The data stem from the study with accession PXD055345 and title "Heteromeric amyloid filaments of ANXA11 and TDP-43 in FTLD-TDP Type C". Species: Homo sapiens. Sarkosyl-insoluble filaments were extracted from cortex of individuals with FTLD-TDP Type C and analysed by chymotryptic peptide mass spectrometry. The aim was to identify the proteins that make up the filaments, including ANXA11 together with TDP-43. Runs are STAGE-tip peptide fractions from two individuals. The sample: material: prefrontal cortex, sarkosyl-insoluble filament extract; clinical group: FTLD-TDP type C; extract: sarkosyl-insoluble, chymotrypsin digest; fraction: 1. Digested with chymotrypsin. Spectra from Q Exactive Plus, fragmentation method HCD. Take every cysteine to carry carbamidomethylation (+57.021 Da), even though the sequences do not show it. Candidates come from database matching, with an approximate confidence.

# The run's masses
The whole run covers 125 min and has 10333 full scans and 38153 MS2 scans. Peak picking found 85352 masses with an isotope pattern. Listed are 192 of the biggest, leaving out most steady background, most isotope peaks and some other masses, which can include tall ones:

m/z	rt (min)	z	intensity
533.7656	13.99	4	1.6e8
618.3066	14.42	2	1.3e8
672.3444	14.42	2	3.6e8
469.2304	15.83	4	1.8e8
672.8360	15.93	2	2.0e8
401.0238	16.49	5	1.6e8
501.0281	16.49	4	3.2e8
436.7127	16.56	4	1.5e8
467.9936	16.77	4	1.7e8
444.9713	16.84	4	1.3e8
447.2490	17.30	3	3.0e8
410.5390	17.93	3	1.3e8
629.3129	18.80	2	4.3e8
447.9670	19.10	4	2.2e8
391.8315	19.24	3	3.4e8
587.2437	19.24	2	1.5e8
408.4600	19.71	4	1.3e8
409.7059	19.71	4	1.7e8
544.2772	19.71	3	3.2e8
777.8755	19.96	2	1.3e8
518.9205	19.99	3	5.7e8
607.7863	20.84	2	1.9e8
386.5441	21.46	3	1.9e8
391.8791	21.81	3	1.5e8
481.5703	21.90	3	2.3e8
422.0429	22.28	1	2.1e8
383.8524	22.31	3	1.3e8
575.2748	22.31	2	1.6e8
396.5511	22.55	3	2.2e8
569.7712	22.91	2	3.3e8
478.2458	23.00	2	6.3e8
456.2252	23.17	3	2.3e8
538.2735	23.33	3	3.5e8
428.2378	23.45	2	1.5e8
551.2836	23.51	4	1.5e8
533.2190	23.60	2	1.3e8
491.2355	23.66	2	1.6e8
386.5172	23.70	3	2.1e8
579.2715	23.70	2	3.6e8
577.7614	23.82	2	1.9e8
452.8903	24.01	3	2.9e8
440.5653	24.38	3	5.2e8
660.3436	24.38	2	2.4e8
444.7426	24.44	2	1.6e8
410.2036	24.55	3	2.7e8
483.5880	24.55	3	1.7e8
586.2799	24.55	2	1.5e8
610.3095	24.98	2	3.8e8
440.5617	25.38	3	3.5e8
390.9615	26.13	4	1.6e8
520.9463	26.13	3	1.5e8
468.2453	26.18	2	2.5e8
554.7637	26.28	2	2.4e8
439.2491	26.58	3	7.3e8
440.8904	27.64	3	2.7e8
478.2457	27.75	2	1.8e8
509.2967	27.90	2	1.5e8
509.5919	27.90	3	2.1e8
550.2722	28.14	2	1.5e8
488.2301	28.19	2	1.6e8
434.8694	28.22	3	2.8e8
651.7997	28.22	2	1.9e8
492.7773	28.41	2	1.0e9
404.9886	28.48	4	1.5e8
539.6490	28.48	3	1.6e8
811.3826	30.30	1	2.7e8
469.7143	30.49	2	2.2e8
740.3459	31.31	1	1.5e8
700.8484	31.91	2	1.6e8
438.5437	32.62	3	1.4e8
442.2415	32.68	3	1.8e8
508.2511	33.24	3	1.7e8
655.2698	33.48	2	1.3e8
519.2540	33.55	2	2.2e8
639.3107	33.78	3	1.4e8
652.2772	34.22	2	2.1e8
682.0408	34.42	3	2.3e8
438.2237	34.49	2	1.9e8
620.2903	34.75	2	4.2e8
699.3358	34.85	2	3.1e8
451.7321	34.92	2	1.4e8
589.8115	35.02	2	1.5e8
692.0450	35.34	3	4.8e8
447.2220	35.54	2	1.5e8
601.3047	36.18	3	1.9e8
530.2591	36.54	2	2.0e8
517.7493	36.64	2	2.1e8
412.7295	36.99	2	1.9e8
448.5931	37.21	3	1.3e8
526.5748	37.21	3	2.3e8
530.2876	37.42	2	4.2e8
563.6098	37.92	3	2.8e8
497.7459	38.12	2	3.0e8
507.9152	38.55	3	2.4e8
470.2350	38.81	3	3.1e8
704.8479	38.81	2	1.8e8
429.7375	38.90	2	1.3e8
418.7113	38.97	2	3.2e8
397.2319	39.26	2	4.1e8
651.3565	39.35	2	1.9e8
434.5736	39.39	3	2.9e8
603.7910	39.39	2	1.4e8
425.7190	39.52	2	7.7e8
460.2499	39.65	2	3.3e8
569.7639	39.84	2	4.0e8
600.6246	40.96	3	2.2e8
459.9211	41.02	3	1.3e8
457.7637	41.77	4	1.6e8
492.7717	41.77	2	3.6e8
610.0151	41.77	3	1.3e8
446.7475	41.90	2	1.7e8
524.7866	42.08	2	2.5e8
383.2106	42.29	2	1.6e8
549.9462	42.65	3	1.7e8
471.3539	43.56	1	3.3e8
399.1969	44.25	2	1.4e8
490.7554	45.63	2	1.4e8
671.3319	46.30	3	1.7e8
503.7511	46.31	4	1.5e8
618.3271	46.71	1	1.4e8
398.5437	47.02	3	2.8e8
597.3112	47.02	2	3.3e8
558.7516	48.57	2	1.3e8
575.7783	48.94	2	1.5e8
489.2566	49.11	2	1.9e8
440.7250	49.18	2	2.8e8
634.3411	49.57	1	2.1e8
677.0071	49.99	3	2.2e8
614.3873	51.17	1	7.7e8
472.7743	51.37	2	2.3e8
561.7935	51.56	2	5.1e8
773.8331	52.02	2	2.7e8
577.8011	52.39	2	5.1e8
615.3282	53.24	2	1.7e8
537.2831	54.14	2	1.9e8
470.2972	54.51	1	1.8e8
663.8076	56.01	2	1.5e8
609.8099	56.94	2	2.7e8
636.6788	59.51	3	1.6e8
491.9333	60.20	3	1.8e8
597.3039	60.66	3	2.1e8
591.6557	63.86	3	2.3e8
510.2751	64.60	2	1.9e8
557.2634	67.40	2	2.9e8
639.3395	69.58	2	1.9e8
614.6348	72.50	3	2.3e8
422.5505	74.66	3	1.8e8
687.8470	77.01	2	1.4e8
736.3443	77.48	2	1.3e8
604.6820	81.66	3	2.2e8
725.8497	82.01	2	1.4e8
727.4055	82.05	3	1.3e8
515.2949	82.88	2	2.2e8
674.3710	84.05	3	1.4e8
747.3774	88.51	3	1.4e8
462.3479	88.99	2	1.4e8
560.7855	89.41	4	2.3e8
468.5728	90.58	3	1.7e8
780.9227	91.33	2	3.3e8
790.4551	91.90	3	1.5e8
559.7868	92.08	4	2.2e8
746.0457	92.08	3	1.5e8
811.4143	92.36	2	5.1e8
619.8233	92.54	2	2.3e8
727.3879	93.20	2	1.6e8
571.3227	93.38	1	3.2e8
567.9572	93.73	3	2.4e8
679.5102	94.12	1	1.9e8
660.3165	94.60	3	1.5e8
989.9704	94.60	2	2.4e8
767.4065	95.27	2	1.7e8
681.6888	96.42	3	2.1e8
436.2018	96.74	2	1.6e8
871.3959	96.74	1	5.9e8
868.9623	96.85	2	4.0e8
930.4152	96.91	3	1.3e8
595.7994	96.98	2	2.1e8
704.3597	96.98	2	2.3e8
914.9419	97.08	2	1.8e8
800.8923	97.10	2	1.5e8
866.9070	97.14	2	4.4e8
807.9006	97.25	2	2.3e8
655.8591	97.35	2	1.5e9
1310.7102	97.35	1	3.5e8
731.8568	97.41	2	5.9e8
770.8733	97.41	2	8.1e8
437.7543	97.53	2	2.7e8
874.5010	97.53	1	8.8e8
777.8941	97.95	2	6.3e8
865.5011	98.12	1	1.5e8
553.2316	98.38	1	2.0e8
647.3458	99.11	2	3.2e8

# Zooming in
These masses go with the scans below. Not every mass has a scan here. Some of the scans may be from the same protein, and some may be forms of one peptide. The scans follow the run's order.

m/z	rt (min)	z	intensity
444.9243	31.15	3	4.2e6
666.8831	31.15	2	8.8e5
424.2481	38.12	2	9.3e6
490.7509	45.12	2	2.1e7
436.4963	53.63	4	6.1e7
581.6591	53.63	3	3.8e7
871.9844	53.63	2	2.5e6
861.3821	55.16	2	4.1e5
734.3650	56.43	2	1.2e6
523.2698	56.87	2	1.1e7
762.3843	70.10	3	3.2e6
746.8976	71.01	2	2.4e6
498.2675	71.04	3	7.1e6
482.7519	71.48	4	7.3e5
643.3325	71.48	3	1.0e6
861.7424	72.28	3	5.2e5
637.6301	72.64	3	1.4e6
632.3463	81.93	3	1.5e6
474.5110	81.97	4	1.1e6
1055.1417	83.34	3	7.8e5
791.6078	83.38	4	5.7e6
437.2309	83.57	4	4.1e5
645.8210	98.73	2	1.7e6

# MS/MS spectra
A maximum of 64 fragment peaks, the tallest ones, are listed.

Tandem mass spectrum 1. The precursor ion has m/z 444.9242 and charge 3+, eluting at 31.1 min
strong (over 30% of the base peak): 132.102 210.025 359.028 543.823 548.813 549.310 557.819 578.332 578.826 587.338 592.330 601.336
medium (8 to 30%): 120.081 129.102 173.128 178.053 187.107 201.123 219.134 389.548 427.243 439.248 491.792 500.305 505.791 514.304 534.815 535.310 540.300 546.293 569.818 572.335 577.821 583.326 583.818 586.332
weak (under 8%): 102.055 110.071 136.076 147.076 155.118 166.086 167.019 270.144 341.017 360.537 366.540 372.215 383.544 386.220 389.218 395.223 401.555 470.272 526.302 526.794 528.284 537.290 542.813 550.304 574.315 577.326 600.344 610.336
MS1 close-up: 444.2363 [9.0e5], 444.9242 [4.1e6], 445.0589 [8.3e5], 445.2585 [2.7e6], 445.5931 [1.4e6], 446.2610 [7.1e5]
Assignments: 132.102 y(1)+, 219.134 y(2)+, 546.293 y(10)++, 600.344 b(5)+, 514.304 b(9)++, 557.819 b(10)++, 601.336 b(11)++, 201.123 y(2)-H2O+, 537.290 y(10)-H2O++, 470.272 b(8)-NH3++, 505.791 b(9)-NH3++, 548.813 b(10)-H2O++, 549.310 b(10)-NH3++, 592.330 b(11)-H2O++, 439.248 precursor-NH3+++
Match: KISRDRLSASSL - very high, 99%

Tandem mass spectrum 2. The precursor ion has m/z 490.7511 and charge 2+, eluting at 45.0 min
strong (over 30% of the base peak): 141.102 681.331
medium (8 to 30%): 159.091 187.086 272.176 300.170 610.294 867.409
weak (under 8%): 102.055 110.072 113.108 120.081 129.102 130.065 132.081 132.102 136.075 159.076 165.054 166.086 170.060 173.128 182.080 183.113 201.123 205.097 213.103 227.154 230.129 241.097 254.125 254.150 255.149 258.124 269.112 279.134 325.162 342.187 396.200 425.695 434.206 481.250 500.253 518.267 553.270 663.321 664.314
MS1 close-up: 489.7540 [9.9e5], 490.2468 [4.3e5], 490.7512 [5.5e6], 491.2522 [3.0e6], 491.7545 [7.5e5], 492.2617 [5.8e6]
Assignments: 182.080 y(1)+, 269.112 y(2)+, 553.270 y(5)+, 610.294 y(6)+, 681.331 y(7)+, 867.409 y(8)+, 434.206 y(8)++, 300.170 b(2)+, 663.321 y(7)-H2O+, 425.695 y(8)-NH3++, 272.176 a(2)+, 159.076 int. AS, 230.129 int. WA-CO, 258.124 int. WA, 342.187 int. AGGR, 136.075 Y immonium, 159.091 W immonium
Match: LWAGGRASY - very high, 98%

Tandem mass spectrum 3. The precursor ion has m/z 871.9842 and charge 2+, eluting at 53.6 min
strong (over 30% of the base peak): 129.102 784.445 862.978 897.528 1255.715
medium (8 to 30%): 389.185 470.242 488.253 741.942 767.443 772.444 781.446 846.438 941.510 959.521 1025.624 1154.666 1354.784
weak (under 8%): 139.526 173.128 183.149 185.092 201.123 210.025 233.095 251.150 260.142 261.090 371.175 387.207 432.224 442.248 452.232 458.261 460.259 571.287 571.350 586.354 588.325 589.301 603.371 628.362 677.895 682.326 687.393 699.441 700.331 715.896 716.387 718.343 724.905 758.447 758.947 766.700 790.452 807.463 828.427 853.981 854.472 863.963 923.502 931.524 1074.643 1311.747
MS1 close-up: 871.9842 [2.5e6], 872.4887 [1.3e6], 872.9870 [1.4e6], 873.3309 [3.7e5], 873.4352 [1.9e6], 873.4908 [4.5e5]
Assignments: 432.224 y(3)+, 588.325 y(4)+, 687.393 y(5)+, 784.445 y(6)+, 897.528 y(7)+, 1025.624 y(8)+, 1154.666 y(9)+, 1255.715 y(10)+, 628.362 y(10)++, 1354.784 y(11)+, 677.895 y(11)++, 741.942 y(12)++, 807.463 y(13)++, 261.090 b(2)+, 389.185 b(3)+, 488.253 b(4)+, 589.301 b(5)+, 718.343 b(6)+, 846.438 b(7)+, 959.521 b(8)+, 1311.747 b(11)+, 724.905 b(12)++, 781.446 b(13)++, 371.175 b(3)-H2O+, 470.242 b(4)-H2O+, 571.287 b(5)-H2O+, 700.331 b(6)-H2O+, 828.427 b(7)-H2O+, 941.510 b(8)-H2O+, 715.896 b(12)-H2O++, 716.387 b(12)-NH3++, 772.444 b(13)-H2O++, 233.095 a(2)+, 460.259 a(4)+, 931.524 a(8)+, 862.978 precursor-H2O++, 173.128 int. VT-CO, 201.123 int. VT, 251.150 int. HL, 260.142 int. MK, 458.261 int. KVTE, 603.371 int. PVRHL
Match: EMKVTEKIPVRHLY - very high, 99%

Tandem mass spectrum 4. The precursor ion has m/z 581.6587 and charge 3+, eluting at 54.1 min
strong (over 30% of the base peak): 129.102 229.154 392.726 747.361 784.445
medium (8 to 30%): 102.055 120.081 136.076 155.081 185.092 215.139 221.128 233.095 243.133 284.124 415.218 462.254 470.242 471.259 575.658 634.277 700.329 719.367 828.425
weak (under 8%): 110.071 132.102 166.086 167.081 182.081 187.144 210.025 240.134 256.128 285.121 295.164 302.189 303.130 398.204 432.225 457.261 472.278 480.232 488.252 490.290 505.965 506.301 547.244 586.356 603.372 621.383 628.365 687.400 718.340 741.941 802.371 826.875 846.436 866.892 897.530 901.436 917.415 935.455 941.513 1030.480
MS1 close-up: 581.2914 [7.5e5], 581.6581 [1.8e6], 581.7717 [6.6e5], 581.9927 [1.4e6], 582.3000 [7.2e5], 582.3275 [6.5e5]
Same neutral mass as scan 3, at another charge and at about the same time. Shared peaks include scan 3's b(4)+, b(6)+, b(7)+, y(3)+, y(6)+, y(7)+, y(10)++ and y(12)++.
Assignments: 182.081 y(1)+, 295.164 y(2)+, 432.225 y(3)+, 784.445 y(6)+, 392.726 y(6)++, 897.530 y(7)+, 628.365 y(10)++, 741.941 y(12)++, 488.252 b(4)+, 718.340 b(6)+, 846.436 b(7)+, 470.242 b(4)-H2O+, 700.329 b(6)-H2O+, 828.425 b(7)-H2O+, 941.513 b(8)-H2O+, 471.259 b(8)-H2O++, 102.055 a(1)+, 233.095 a(2)+, 575.658 precursor-H2O+++, 472.278 int. TEKI, 490.290 int. PVRH, 603.372 int. PVRHL, 110.071 H immonium, 136.076 Y immonium
Match: EMKVTEKIPVRHLY - very high, 99%

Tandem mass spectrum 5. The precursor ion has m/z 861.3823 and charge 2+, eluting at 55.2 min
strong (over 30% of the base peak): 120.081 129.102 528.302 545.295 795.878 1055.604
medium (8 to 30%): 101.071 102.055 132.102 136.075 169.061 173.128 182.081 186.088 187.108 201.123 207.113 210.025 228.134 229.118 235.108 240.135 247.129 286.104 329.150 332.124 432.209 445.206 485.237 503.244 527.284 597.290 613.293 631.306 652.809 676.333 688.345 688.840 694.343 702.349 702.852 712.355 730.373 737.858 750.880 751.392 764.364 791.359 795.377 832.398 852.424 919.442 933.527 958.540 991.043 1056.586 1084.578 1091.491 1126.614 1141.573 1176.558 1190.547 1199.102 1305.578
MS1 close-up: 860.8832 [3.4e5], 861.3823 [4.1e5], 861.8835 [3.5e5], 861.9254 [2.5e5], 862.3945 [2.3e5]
Assignments: 182.081 y(1)+, 329.150 y(2)+, 187.108 b(2)+, 832.398 b(8)+, 919.442 b(9)+, 1091.491 b(11)+, 1190.547 b(12)+, 1305.578 b(13)+, 102.055 E immonium, 120.081 F immonium, 136.075 Y immonium
Match: VSESKETASGDVDSFY isolated at M+1 - very high, 99%

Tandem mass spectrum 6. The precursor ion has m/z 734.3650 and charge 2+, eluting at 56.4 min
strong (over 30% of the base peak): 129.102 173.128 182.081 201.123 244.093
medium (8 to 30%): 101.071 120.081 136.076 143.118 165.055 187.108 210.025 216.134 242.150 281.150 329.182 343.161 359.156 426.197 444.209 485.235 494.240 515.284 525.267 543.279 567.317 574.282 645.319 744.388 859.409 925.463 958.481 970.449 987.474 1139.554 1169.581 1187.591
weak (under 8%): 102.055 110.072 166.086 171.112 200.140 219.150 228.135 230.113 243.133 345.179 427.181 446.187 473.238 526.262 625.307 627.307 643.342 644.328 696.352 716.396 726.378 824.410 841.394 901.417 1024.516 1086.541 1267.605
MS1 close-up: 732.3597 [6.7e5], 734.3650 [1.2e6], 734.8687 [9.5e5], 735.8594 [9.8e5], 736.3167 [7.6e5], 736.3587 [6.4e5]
Assignments: 182.081 y(1)+, 281.150 y(2)+, 567.317 y(5)+, 696.352 y(6)+, 824.410 y(7)+, 925.463 y(8)+, 1024.516 y(9)+, 1139.554 y(10)+, 1267.605 y(11)+, 201.123 b(2)+, 329.182 b(3)+, 444.209 b(4)+, 543.279 b(5)+, 644.328 b(6)+, 901.417 b(8)+, 1187.591 b(11)+, 625.307 y(11)-H2O++, 426.197 b(4)-H2O+, 427.181 b(4)-NH3+, 525.267 b(5)-H2O+, 627.307 b(6)-NH3+, 970.449 b(9)-H2O+, 1169.581 b(11)-H2O+, 173.128 a(2)+, 515.284 a(5)+, 143.118 int. AV-CO, 171.112 int. AV, 200.140 int. KA, 216.134 int. SK, 230.113 int. TQ, 242.150 int. IQ, 244.093 int. QD, 343.161 int. QDV, 345.179 int. ESK, 359.156 int. TQE, 446.187 int. TQES, 473.238 int. QESK, 101.071 Q immonium, 102.055 E immonium, 136.076 Y immonium
Match: SIQDVTQESKAVY - high, 90%

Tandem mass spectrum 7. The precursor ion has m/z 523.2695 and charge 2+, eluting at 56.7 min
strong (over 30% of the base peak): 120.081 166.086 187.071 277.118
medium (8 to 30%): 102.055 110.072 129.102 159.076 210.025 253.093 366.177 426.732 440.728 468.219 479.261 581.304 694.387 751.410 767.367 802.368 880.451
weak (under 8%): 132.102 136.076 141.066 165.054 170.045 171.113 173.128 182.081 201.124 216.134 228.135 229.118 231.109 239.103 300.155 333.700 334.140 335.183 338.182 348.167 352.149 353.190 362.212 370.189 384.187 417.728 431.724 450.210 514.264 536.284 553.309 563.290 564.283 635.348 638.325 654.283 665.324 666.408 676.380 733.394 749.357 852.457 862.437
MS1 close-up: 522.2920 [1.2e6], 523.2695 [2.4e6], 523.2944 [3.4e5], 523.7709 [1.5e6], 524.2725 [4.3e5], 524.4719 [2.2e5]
Assignments: 166.086 y(1)+, 352.149 y(3)+, 216.134 b(2)+, 353.190 b(3)+, 468.219 b(4)+, 581.304 b(5)+, 694.387 b(6)+, 751.410 b(7)+, 880.451 b(8)+, 440.728 b(8)++, 277.118 y(2)-H2O+, 334.140 y(3)-H2O+, 335.183 b(3)-H2O+, 450.210 b(4)-H2O+, 563.290 b(5)-H2O+, 676.380 b(6)-H2O+, 733.394 b(7)-H2O+, 862.437 b(8)-H2O+, 431.724 b(8)-H2O++, 553.309 a(5)+, 852.457 a(8)+, 514.264 precursor-H2O++, 159.076 int. GE-CO, 171.113 int. IG, 187.071 int. GE, 201.124 int. DI-CO, 229.118 int. DI, 253.093 int. HD, 300.155 int. IGE, 366.177 int. HDI, 479.261 int. HDII, 102.055 E immonium, 110.072 H immonium, 120.081 F immonium
Match: SKHDIIGEF - very high, 99%

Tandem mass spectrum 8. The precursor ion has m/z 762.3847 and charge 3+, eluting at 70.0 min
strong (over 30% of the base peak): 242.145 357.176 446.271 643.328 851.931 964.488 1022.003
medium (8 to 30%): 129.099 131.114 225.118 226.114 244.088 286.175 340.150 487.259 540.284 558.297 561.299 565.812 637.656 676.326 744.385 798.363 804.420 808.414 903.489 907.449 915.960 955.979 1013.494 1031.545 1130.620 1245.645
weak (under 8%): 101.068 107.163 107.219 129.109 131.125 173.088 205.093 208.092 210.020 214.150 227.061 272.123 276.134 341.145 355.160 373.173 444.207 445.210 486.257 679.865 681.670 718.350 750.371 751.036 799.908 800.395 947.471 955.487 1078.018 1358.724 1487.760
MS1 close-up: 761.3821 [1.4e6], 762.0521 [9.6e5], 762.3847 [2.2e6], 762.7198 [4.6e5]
Assignments: 446.271 y(4)+, 561.299 y(5)+, 676.326 y(6)+, 804.420 y(7)+, 903.489 y(8)+, 1031.545 y(9)+, 1130.620 y(10)+, 565.812 y(10)++, 1245.645 y(11)+, 1358.724 y(12)+, 679.865 y(12)++, 1487.760 y(13)+, 744.385 y(13)++, 808.414 y(14)++, 851.931 y(15)++, 915.960 y(16)++, 964.488 y(17)++, 643.328 y(17)+++, 1022.003 y(18)++, 681.670 y(18)+++, 357.176 b(3)+, 799.908 y(14)-NH3++, 907.449 y(16)-NH3++, 955.487 y(17)-H2O++, 955.979 y(17)-NH3++, 1013.494 y(18)-NH3++, 340.150 b(3)-NH3+, 341.145 int. QDP
Match: LQDPQSQELDVQVKDDSRAL isolated at M+1 - very high, 99%

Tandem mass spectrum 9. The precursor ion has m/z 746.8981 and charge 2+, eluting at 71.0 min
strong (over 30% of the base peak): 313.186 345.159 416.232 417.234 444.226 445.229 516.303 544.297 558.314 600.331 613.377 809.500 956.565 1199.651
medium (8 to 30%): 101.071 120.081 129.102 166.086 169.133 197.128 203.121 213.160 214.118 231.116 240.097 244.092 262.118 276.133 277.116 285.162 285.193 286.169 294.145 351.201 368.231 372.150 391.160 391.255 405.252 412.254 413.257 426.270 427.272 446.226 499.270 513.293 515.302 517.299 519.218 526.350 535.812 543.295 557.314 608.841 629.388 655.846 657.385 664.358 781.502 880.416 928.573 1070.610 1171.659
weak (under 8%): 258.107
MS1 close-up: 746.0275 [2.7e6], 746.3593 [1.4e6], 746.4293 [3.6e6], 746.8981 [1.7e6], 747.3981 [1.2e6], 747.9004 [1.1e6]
Assignments: 166.086 y(1)+, 294.145 y(2)+, 880.416 y(7)+, 613.377 b(5)+, 809.500 b(7)+, 405.252 b(7)++, 956.565 b(8)+, 1070.610 b(9)+, 535.812 b(9)++, 1199.651 b(10)+, 600.331 b(10)++, 664.358 b(11)++, 276.133 y(2)-H2O+, 277.116 y(2)-NH3+, 519.218 y(4)-H2O+, 655.846 b(11)-NH3++, 781.502 a(7)+, 928.573 a(8)+, 1171.659 a(10)+, 372.150 int. NEQ, 391.160 int. FNE, 101.071 Q immonium, 120.081 F immonium
Match: RKTLNPVFNEQF - very high, 99%

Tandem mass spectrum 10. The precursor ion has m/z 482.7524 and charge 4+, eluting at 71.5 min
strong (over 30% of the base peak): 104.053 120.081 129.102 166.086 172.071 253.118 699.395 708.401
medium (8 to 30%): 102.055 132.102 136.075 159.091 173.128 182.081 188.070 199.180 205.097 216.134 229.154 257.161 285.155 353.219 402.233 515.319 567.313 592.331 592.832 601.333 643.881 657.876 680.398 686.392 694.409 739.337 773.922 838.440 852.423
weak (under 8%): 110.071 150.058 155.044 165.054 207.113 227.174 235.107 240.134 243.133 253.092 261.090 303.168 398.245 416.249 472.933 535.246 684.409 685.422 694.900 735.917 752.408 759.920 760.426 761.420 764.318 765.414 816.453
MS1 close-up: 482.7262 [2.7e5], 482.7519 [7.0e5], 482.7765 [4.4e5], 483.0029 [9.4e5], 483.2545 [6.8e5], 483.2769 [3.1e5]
Assignments: 166.086 y(1)+, 253.118 y(2)+, 601.333 b(11)++, 657.876 b(12)++, 708.401 b(13)++, 773.922 b(14)++, 838.440 b(15)++, 235.107 y(2)-H2O+, 592.331 b(11)-H2O++, 699.395 b(13)-H2O++, 765.414 b(14)-NH3++, 261.090 int. ME, 102.055 E immonium, 104.053 M immonium, 120.081 F immonium, 592.832 b(11)-H2O++ isotope
Match: KISRDRLSASSLTMESF - high, 90%

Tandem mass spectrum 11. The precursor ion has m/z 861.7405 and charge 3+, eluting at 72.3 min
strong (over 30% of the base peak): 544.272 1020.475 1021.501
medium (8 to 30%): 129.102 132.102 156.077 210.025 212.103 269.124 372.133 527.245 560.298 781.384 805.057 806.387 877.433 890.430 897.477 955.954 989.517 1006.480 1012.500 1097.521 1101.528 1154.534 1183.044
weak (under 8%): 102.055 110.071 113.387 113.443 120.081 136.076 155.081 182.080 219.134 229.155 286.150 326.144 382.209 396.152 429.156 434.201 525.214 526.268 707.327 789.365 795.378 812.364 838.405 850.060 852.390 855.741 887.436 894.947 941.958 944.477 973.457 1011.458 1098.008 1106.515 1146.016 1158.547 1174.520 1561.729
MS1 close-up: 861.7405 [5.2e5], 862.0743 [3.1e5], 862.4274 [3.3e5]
Assignments: 132.102 y(1)+, 219.134 y(2)+, 544.272 y(6)+, 286.150 b(2)+, 897.477 b(8)+, 1012.500 b(9)+, 806.387 b(15)++, 890.430 b(17)++, 955.954 b(18)++, 1020.475 b(19)++, 1097.521 b(21)++, 1154.534 b(22)++, 1183.044 b(23)++, 527.245 y(6)-NH3+, 269.124 b(2)-NH3+, 382.209 b(3)-NH3+, 1146.016 b(22)-NH3++, 1174.520 b(23)-NH3++, 102.055 a(1)+, 855.741 precursor-H2O+++, 155.081 int. PG, 326.144 int. PGNG
Match: ERLQAALDDEEAGGRPAMEPGNGSL - high, 90%

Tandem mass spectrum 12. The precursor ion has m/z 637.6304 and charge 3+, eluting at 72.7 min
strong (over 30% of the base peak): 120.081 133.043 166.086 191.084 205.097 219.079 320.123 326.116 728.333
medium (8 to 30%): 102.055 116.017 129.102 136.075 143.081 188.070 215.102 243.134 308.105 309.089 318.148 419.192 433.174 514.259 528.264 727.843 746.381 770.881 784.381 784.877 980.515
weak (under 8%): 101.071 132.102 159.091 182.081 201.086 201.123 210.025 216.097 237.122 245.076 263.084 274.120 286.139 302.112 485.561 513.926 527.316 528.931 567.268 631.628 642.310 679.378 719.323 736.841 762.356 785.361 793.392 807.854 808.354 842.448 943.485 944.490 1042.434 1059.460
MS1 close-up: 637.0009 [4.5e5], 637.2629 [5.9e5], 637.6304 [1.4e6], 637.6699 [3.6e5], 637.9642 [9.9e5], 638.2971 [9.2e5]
Assignments: 166.086 y(1)+, 326.116 y(2)+, 216.097 b(2)+, 1059.460 b(9)+, 736.841 b(13)++, 793.392 b(14)++, 308.105 y(2)-H2O+, 1042.434 b(9)-NH3+, 642.310 b(11)-NH3++, 727.843 b(13)-H2O++, 728.333 b(13)-NH3++, 784.381 b(14)-H2O++, 784.877 b(14)-NH3++, 101.071 a(1)+, 631.628 precursor-H2O+++, 286.139 int. LGD, 102.055 E immonium, 120.081 F immonium, 133.043 C(cam) immonium
Match: QSAEKEEQEKLGDICF - high, 90%

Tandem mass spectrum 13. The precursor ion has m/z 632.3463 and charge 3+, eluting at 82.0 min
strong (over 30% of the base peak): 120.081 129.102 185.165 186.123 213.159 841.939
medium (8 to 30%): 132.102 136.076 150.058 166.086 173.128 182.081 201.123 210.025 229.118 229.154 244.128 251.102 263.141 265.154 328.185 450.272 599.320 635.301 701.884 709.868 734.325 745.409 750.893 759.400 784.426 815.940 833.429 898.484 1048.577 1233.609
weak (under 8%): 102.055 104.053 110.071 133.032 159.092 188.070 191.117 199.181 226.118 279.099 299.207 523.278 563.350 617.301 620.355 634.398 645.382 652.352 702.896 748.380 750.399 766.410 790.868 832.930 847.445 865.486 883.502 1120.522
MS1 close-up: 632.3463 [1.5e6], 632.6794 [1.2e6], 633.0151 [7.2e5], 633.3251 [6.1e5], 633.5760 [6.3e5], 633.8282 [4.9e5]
Assignments: 166.086 y(1)+, 265.154 y(2)+, 450.272 y(4)+, 563.350 y(5)+, 634.398 y(6)+, 1048.577 y(10)+, 645.382 y(12)++, 702.896 y(13)++, 784.426 y(14)++, 841.939 y(15)++, 898.484 y(16)++, 599.320 y(16)+++, 213.159 b(2)+, 328.185 b(3)+, 847.445 b(7)+, 815.940 b(15)++, 865.486 b(16)++, 832.930 y(15)-H2O++, 833.429 y(15)-NH3++, 185.165 a(2)+, 186.123 int. GK, 201.123 int. LD-CO, 229.118 int. LD, 244.128 int. DK, 251.102 int. DY-CO, 279.099 int. DY, 299.207 int. KIG, 120.081 F immonium, 136.076 Y immonium
Match: VLDYDKIGKNDAIGKVF - very high, 99%

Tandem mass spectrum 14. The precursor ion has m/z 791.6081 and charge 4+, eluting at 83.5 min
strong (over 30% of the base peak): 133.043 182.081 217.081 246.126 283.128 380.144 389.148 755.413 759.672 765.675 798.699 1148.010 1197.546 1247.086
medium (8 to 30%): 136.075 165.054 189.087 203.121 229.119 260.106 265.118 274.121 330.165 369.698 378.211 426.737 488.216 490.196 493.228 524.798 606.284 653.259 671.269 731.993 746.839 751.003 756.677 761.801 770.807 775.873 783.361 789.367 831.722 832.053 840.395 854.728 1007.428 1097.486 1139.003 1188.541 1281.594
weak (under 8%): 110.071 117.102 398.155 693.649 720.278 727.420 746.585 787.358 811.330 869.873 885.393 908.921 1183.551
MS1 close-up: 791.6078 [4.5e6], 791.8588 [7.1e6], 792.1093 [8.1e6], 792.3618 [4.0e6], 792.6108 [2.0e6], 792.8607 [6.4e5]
Assignments: 182.081 y(1)+, 283.128 y(2)+, 398.155 y(3)+, 671.269 y(5)+, 755.413 b(7)+, 378.211 b(7)++, 426.737 b(8)++, 524.798 b(10)++, 775.873 b(14)++, 840.395 b(15)++, 908.921 b(16)++, 606.284 b(16)+++, 693.649 b(18)+++, 1097.486 b(19)++, 731.993 b(19)+++, 1148.010 b(20)++, 765.675 b(20)+++, 1197.546 b(21)++, 798.699 b(21)+++, 1247.086 b(22)++, 831.722 b(22)+++, 265.118 y(2)-H2O+, 380.144 y(3)-H2O+, 493.228 y(4)-H2O+, 653.259 y(5)-H2O+, 369.698 b(7)-NH3++, 1139.003 b(20)-H2O++, 1188.541 b(21)-H2O++, 727.420 a(7)+, 787.358 precursor-NH3++++, 189.087 int. DT-CO, 217.081 int. DT, 229.119 int. VE, 246.126 int. CL-CO, 260.106 int. VC, 274.121 int. CL, 330.165 int. LDT, 389.148 int. CLD, 488.216 int. VCLD, 490.196 int. CLDT, 110.071 H immonium, 133.043 C(cam) immonium, 136.075 Y immonium, 832.053 b(22)+++ isotope
Match: SRAKSPQPPVEEEDEHFDDTVVCLDTY - very high, 99%

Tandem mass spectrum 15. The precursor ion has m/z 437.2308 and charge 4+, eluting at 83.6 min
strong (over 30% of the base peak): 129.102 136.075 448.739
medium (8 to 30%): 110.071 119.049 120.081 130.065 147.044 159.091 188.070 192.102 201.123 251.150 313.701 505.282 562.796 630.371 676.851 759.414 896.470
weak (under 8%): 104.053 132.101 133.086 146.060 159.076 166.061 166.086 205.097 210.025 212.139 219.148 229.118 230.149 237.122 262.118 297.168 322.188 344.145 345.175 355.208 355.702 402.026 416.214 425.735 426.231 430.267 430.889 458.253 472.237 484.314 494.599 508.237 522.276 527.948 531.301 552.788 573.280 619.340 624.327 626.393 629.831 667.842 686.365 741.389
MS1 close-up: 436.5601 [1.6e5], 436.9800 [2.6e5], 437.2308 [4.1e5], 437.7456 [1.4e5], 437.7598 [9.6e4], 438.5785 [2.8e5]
Assignments: 205.097 y(1)+, 262.118 y(2)+, 531.301 y(4)+, 630.371 y(5)+, 759.414 y(6)+, 896.470 y(7)+, 448.739 y(7)++, 505.282 y(8)++, 562.796 y(9)++, 619.340 y(10)++, 676.851 y(11)++, 527.948 y(13)+++, 508.237 b(4)+, 667.842 y(11)-H2O++, 416.214 b(7)-H2O++, 237.122 a(2)+, 201.123 int. DI-CO, 212.139 int. TK-H2O, 229.118 int. DI, 230.149 int. TK, 251.150 int. IH, 344.145 int. DID, 345.175 int. TKD, 472.237 int. KDID, 522.276 int. HEVR, 110.071 H immonium, 136.075 Y immonium, 159.091 W immonium
Match: YTKDIDIHEVRIGW isolated at M+1 - very high, 99%

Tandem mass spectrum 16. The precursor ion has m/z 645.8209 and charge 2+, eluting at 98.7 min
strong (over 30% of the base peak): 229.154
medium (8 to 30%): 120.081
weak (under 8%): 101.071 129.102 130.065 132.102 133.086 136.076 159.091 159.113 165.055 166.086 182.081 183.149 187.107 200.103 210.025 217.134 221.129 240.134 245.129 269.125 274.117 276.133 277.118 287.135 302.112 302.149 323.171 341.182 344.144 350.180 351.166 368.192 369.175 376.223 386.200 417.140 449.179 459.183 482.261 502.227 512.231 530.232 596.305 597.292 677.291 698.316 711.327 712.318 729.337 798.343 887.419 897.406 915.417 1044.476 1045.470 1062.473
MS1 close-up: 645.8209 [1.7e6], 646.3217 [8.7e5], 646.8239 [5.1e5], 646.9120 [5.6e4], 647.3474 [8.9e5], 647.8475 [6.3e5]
Assignments: 132.102 y(1)+, 229.154 y(2)+, 376.223 y(3)+, 200.103 b(2)+, 287.135 b(3)+, 386.200 b(4)+, 729.337 b(7)+, 915.417 b(8)+, 1062.473 b(9)+, 887.419 y(7)-H2O+, 269.125 b(3)-H2O+, 368.192 b(4)-H2O+, 369.175 b(4)-NH3+, 482.261 b(5)-NH3+, 596.305 b(6)-H2O+, 597.292 b(6)-NH3+, 711.327 b(7)-H2O+, 712.318 b(7)-NH3+, 897.406 b(8)-H2O+, 1044.476 b(9)-H2O+, 1045.470 b(9)-NH3+, 101.071 a(1)+, 159.113 int. SV-CO, 187.107 int. SV, 217.134 int. FP-CO, 245.129 int. FP, 274.117 int. DW-CO, 302.112 int. DW, 344.144 int. LDD, 417.140 int. DDW, 449.179 int. DWF, 120.081 F immonium, 159.091 W immonium
Match: QASVLDDWFPL - very high, 99%

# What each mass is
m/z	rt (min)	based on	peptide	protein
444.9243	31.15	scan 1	KISRDRLSASSL	HNRNPU
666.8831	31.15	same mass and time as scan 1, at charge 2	KISRDRLSASSL	HNRNPU
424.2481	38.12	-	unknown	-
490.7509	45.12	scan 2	LWAGGRASY	HNRNPU
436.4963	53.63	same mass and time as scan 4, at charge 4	EMKVTEKIPVRHLY	HNRNPU
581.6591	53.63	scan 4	EMKVTEKIPVRHLY	HNRNPU
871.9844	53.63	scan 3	EMKVTEKIPVRHLY	HNRNPU
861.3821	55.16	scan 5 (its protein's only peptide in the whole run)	VSESKETASGDVDSFY isolated at M+1	RP2 (rests on one peptide)
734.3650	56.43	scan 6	SIQDVTQESKAVY	ESYT1
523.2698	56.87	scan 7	SKHDIIGEF	SYT1
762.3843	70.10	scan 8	LQDPQSQELDVQVKDDSRAL isolated at M+1	ESYT1
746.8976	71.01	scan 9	RKTLNPVFNEQF	SYT1
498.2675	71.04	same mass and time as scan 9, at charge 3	RKTLNPVFNEQF	SYT1
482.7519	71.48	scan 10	KISRDRLSASSLTMESF	HNRNPU
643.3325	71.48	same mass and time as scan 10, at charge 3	KISRDRLSASSLTMESF	HNRNPU
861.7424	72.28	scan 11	ERLQAALDDEEAGGRPAMEPGNGSL	HNRNPU
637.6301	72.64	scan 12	QSAEKEEQEKLGDICF	SYT1
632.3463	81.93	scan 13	VLDYDKIGKNDAIGKVF	SYT1
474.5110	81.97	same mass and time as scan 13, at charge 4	VLDYDKIGKNDAIGKVF	SYT1
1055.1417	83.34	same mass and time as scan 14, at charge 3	SRAKSPQPPVEEEDEHFDDTVVCLDTY	HNRNPU
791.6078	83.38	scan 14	SRAKSPQPPVEEEDEHFDDTVVCLDTY	HNRNPU
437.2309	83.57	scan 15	YTKDIDIHEVRIGW isolated at M+1	HNRNPU
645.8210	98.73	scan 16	QASVLDDWFPL	ESYT1

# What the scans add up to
- Scans 1, 2, 3, 4, 10, 11, 14 and 15: 7 peptides of Heterogeneous nuclear ribonucleoprotein U (HNRNPU, Q00839). These scans cover residues 36-60, 267-293, 300-316, 319-327 and 337-363 of its 825 residues.
- Scans 6, 8 and 16: 3 peptides of Extended synaptotagmin-1 (ESYT1, Q9BSJ8). These scans cover residues 425-435, 506-518 and 533-552 of its 1104 residues.
- Scans 7, 9, 12 and 13: 4 peptides of Synaptotagmin-1 (SYT1, P21579). These scans cover residues 200-211, 236-244, 264-279 and 362-378 of its 422 residues.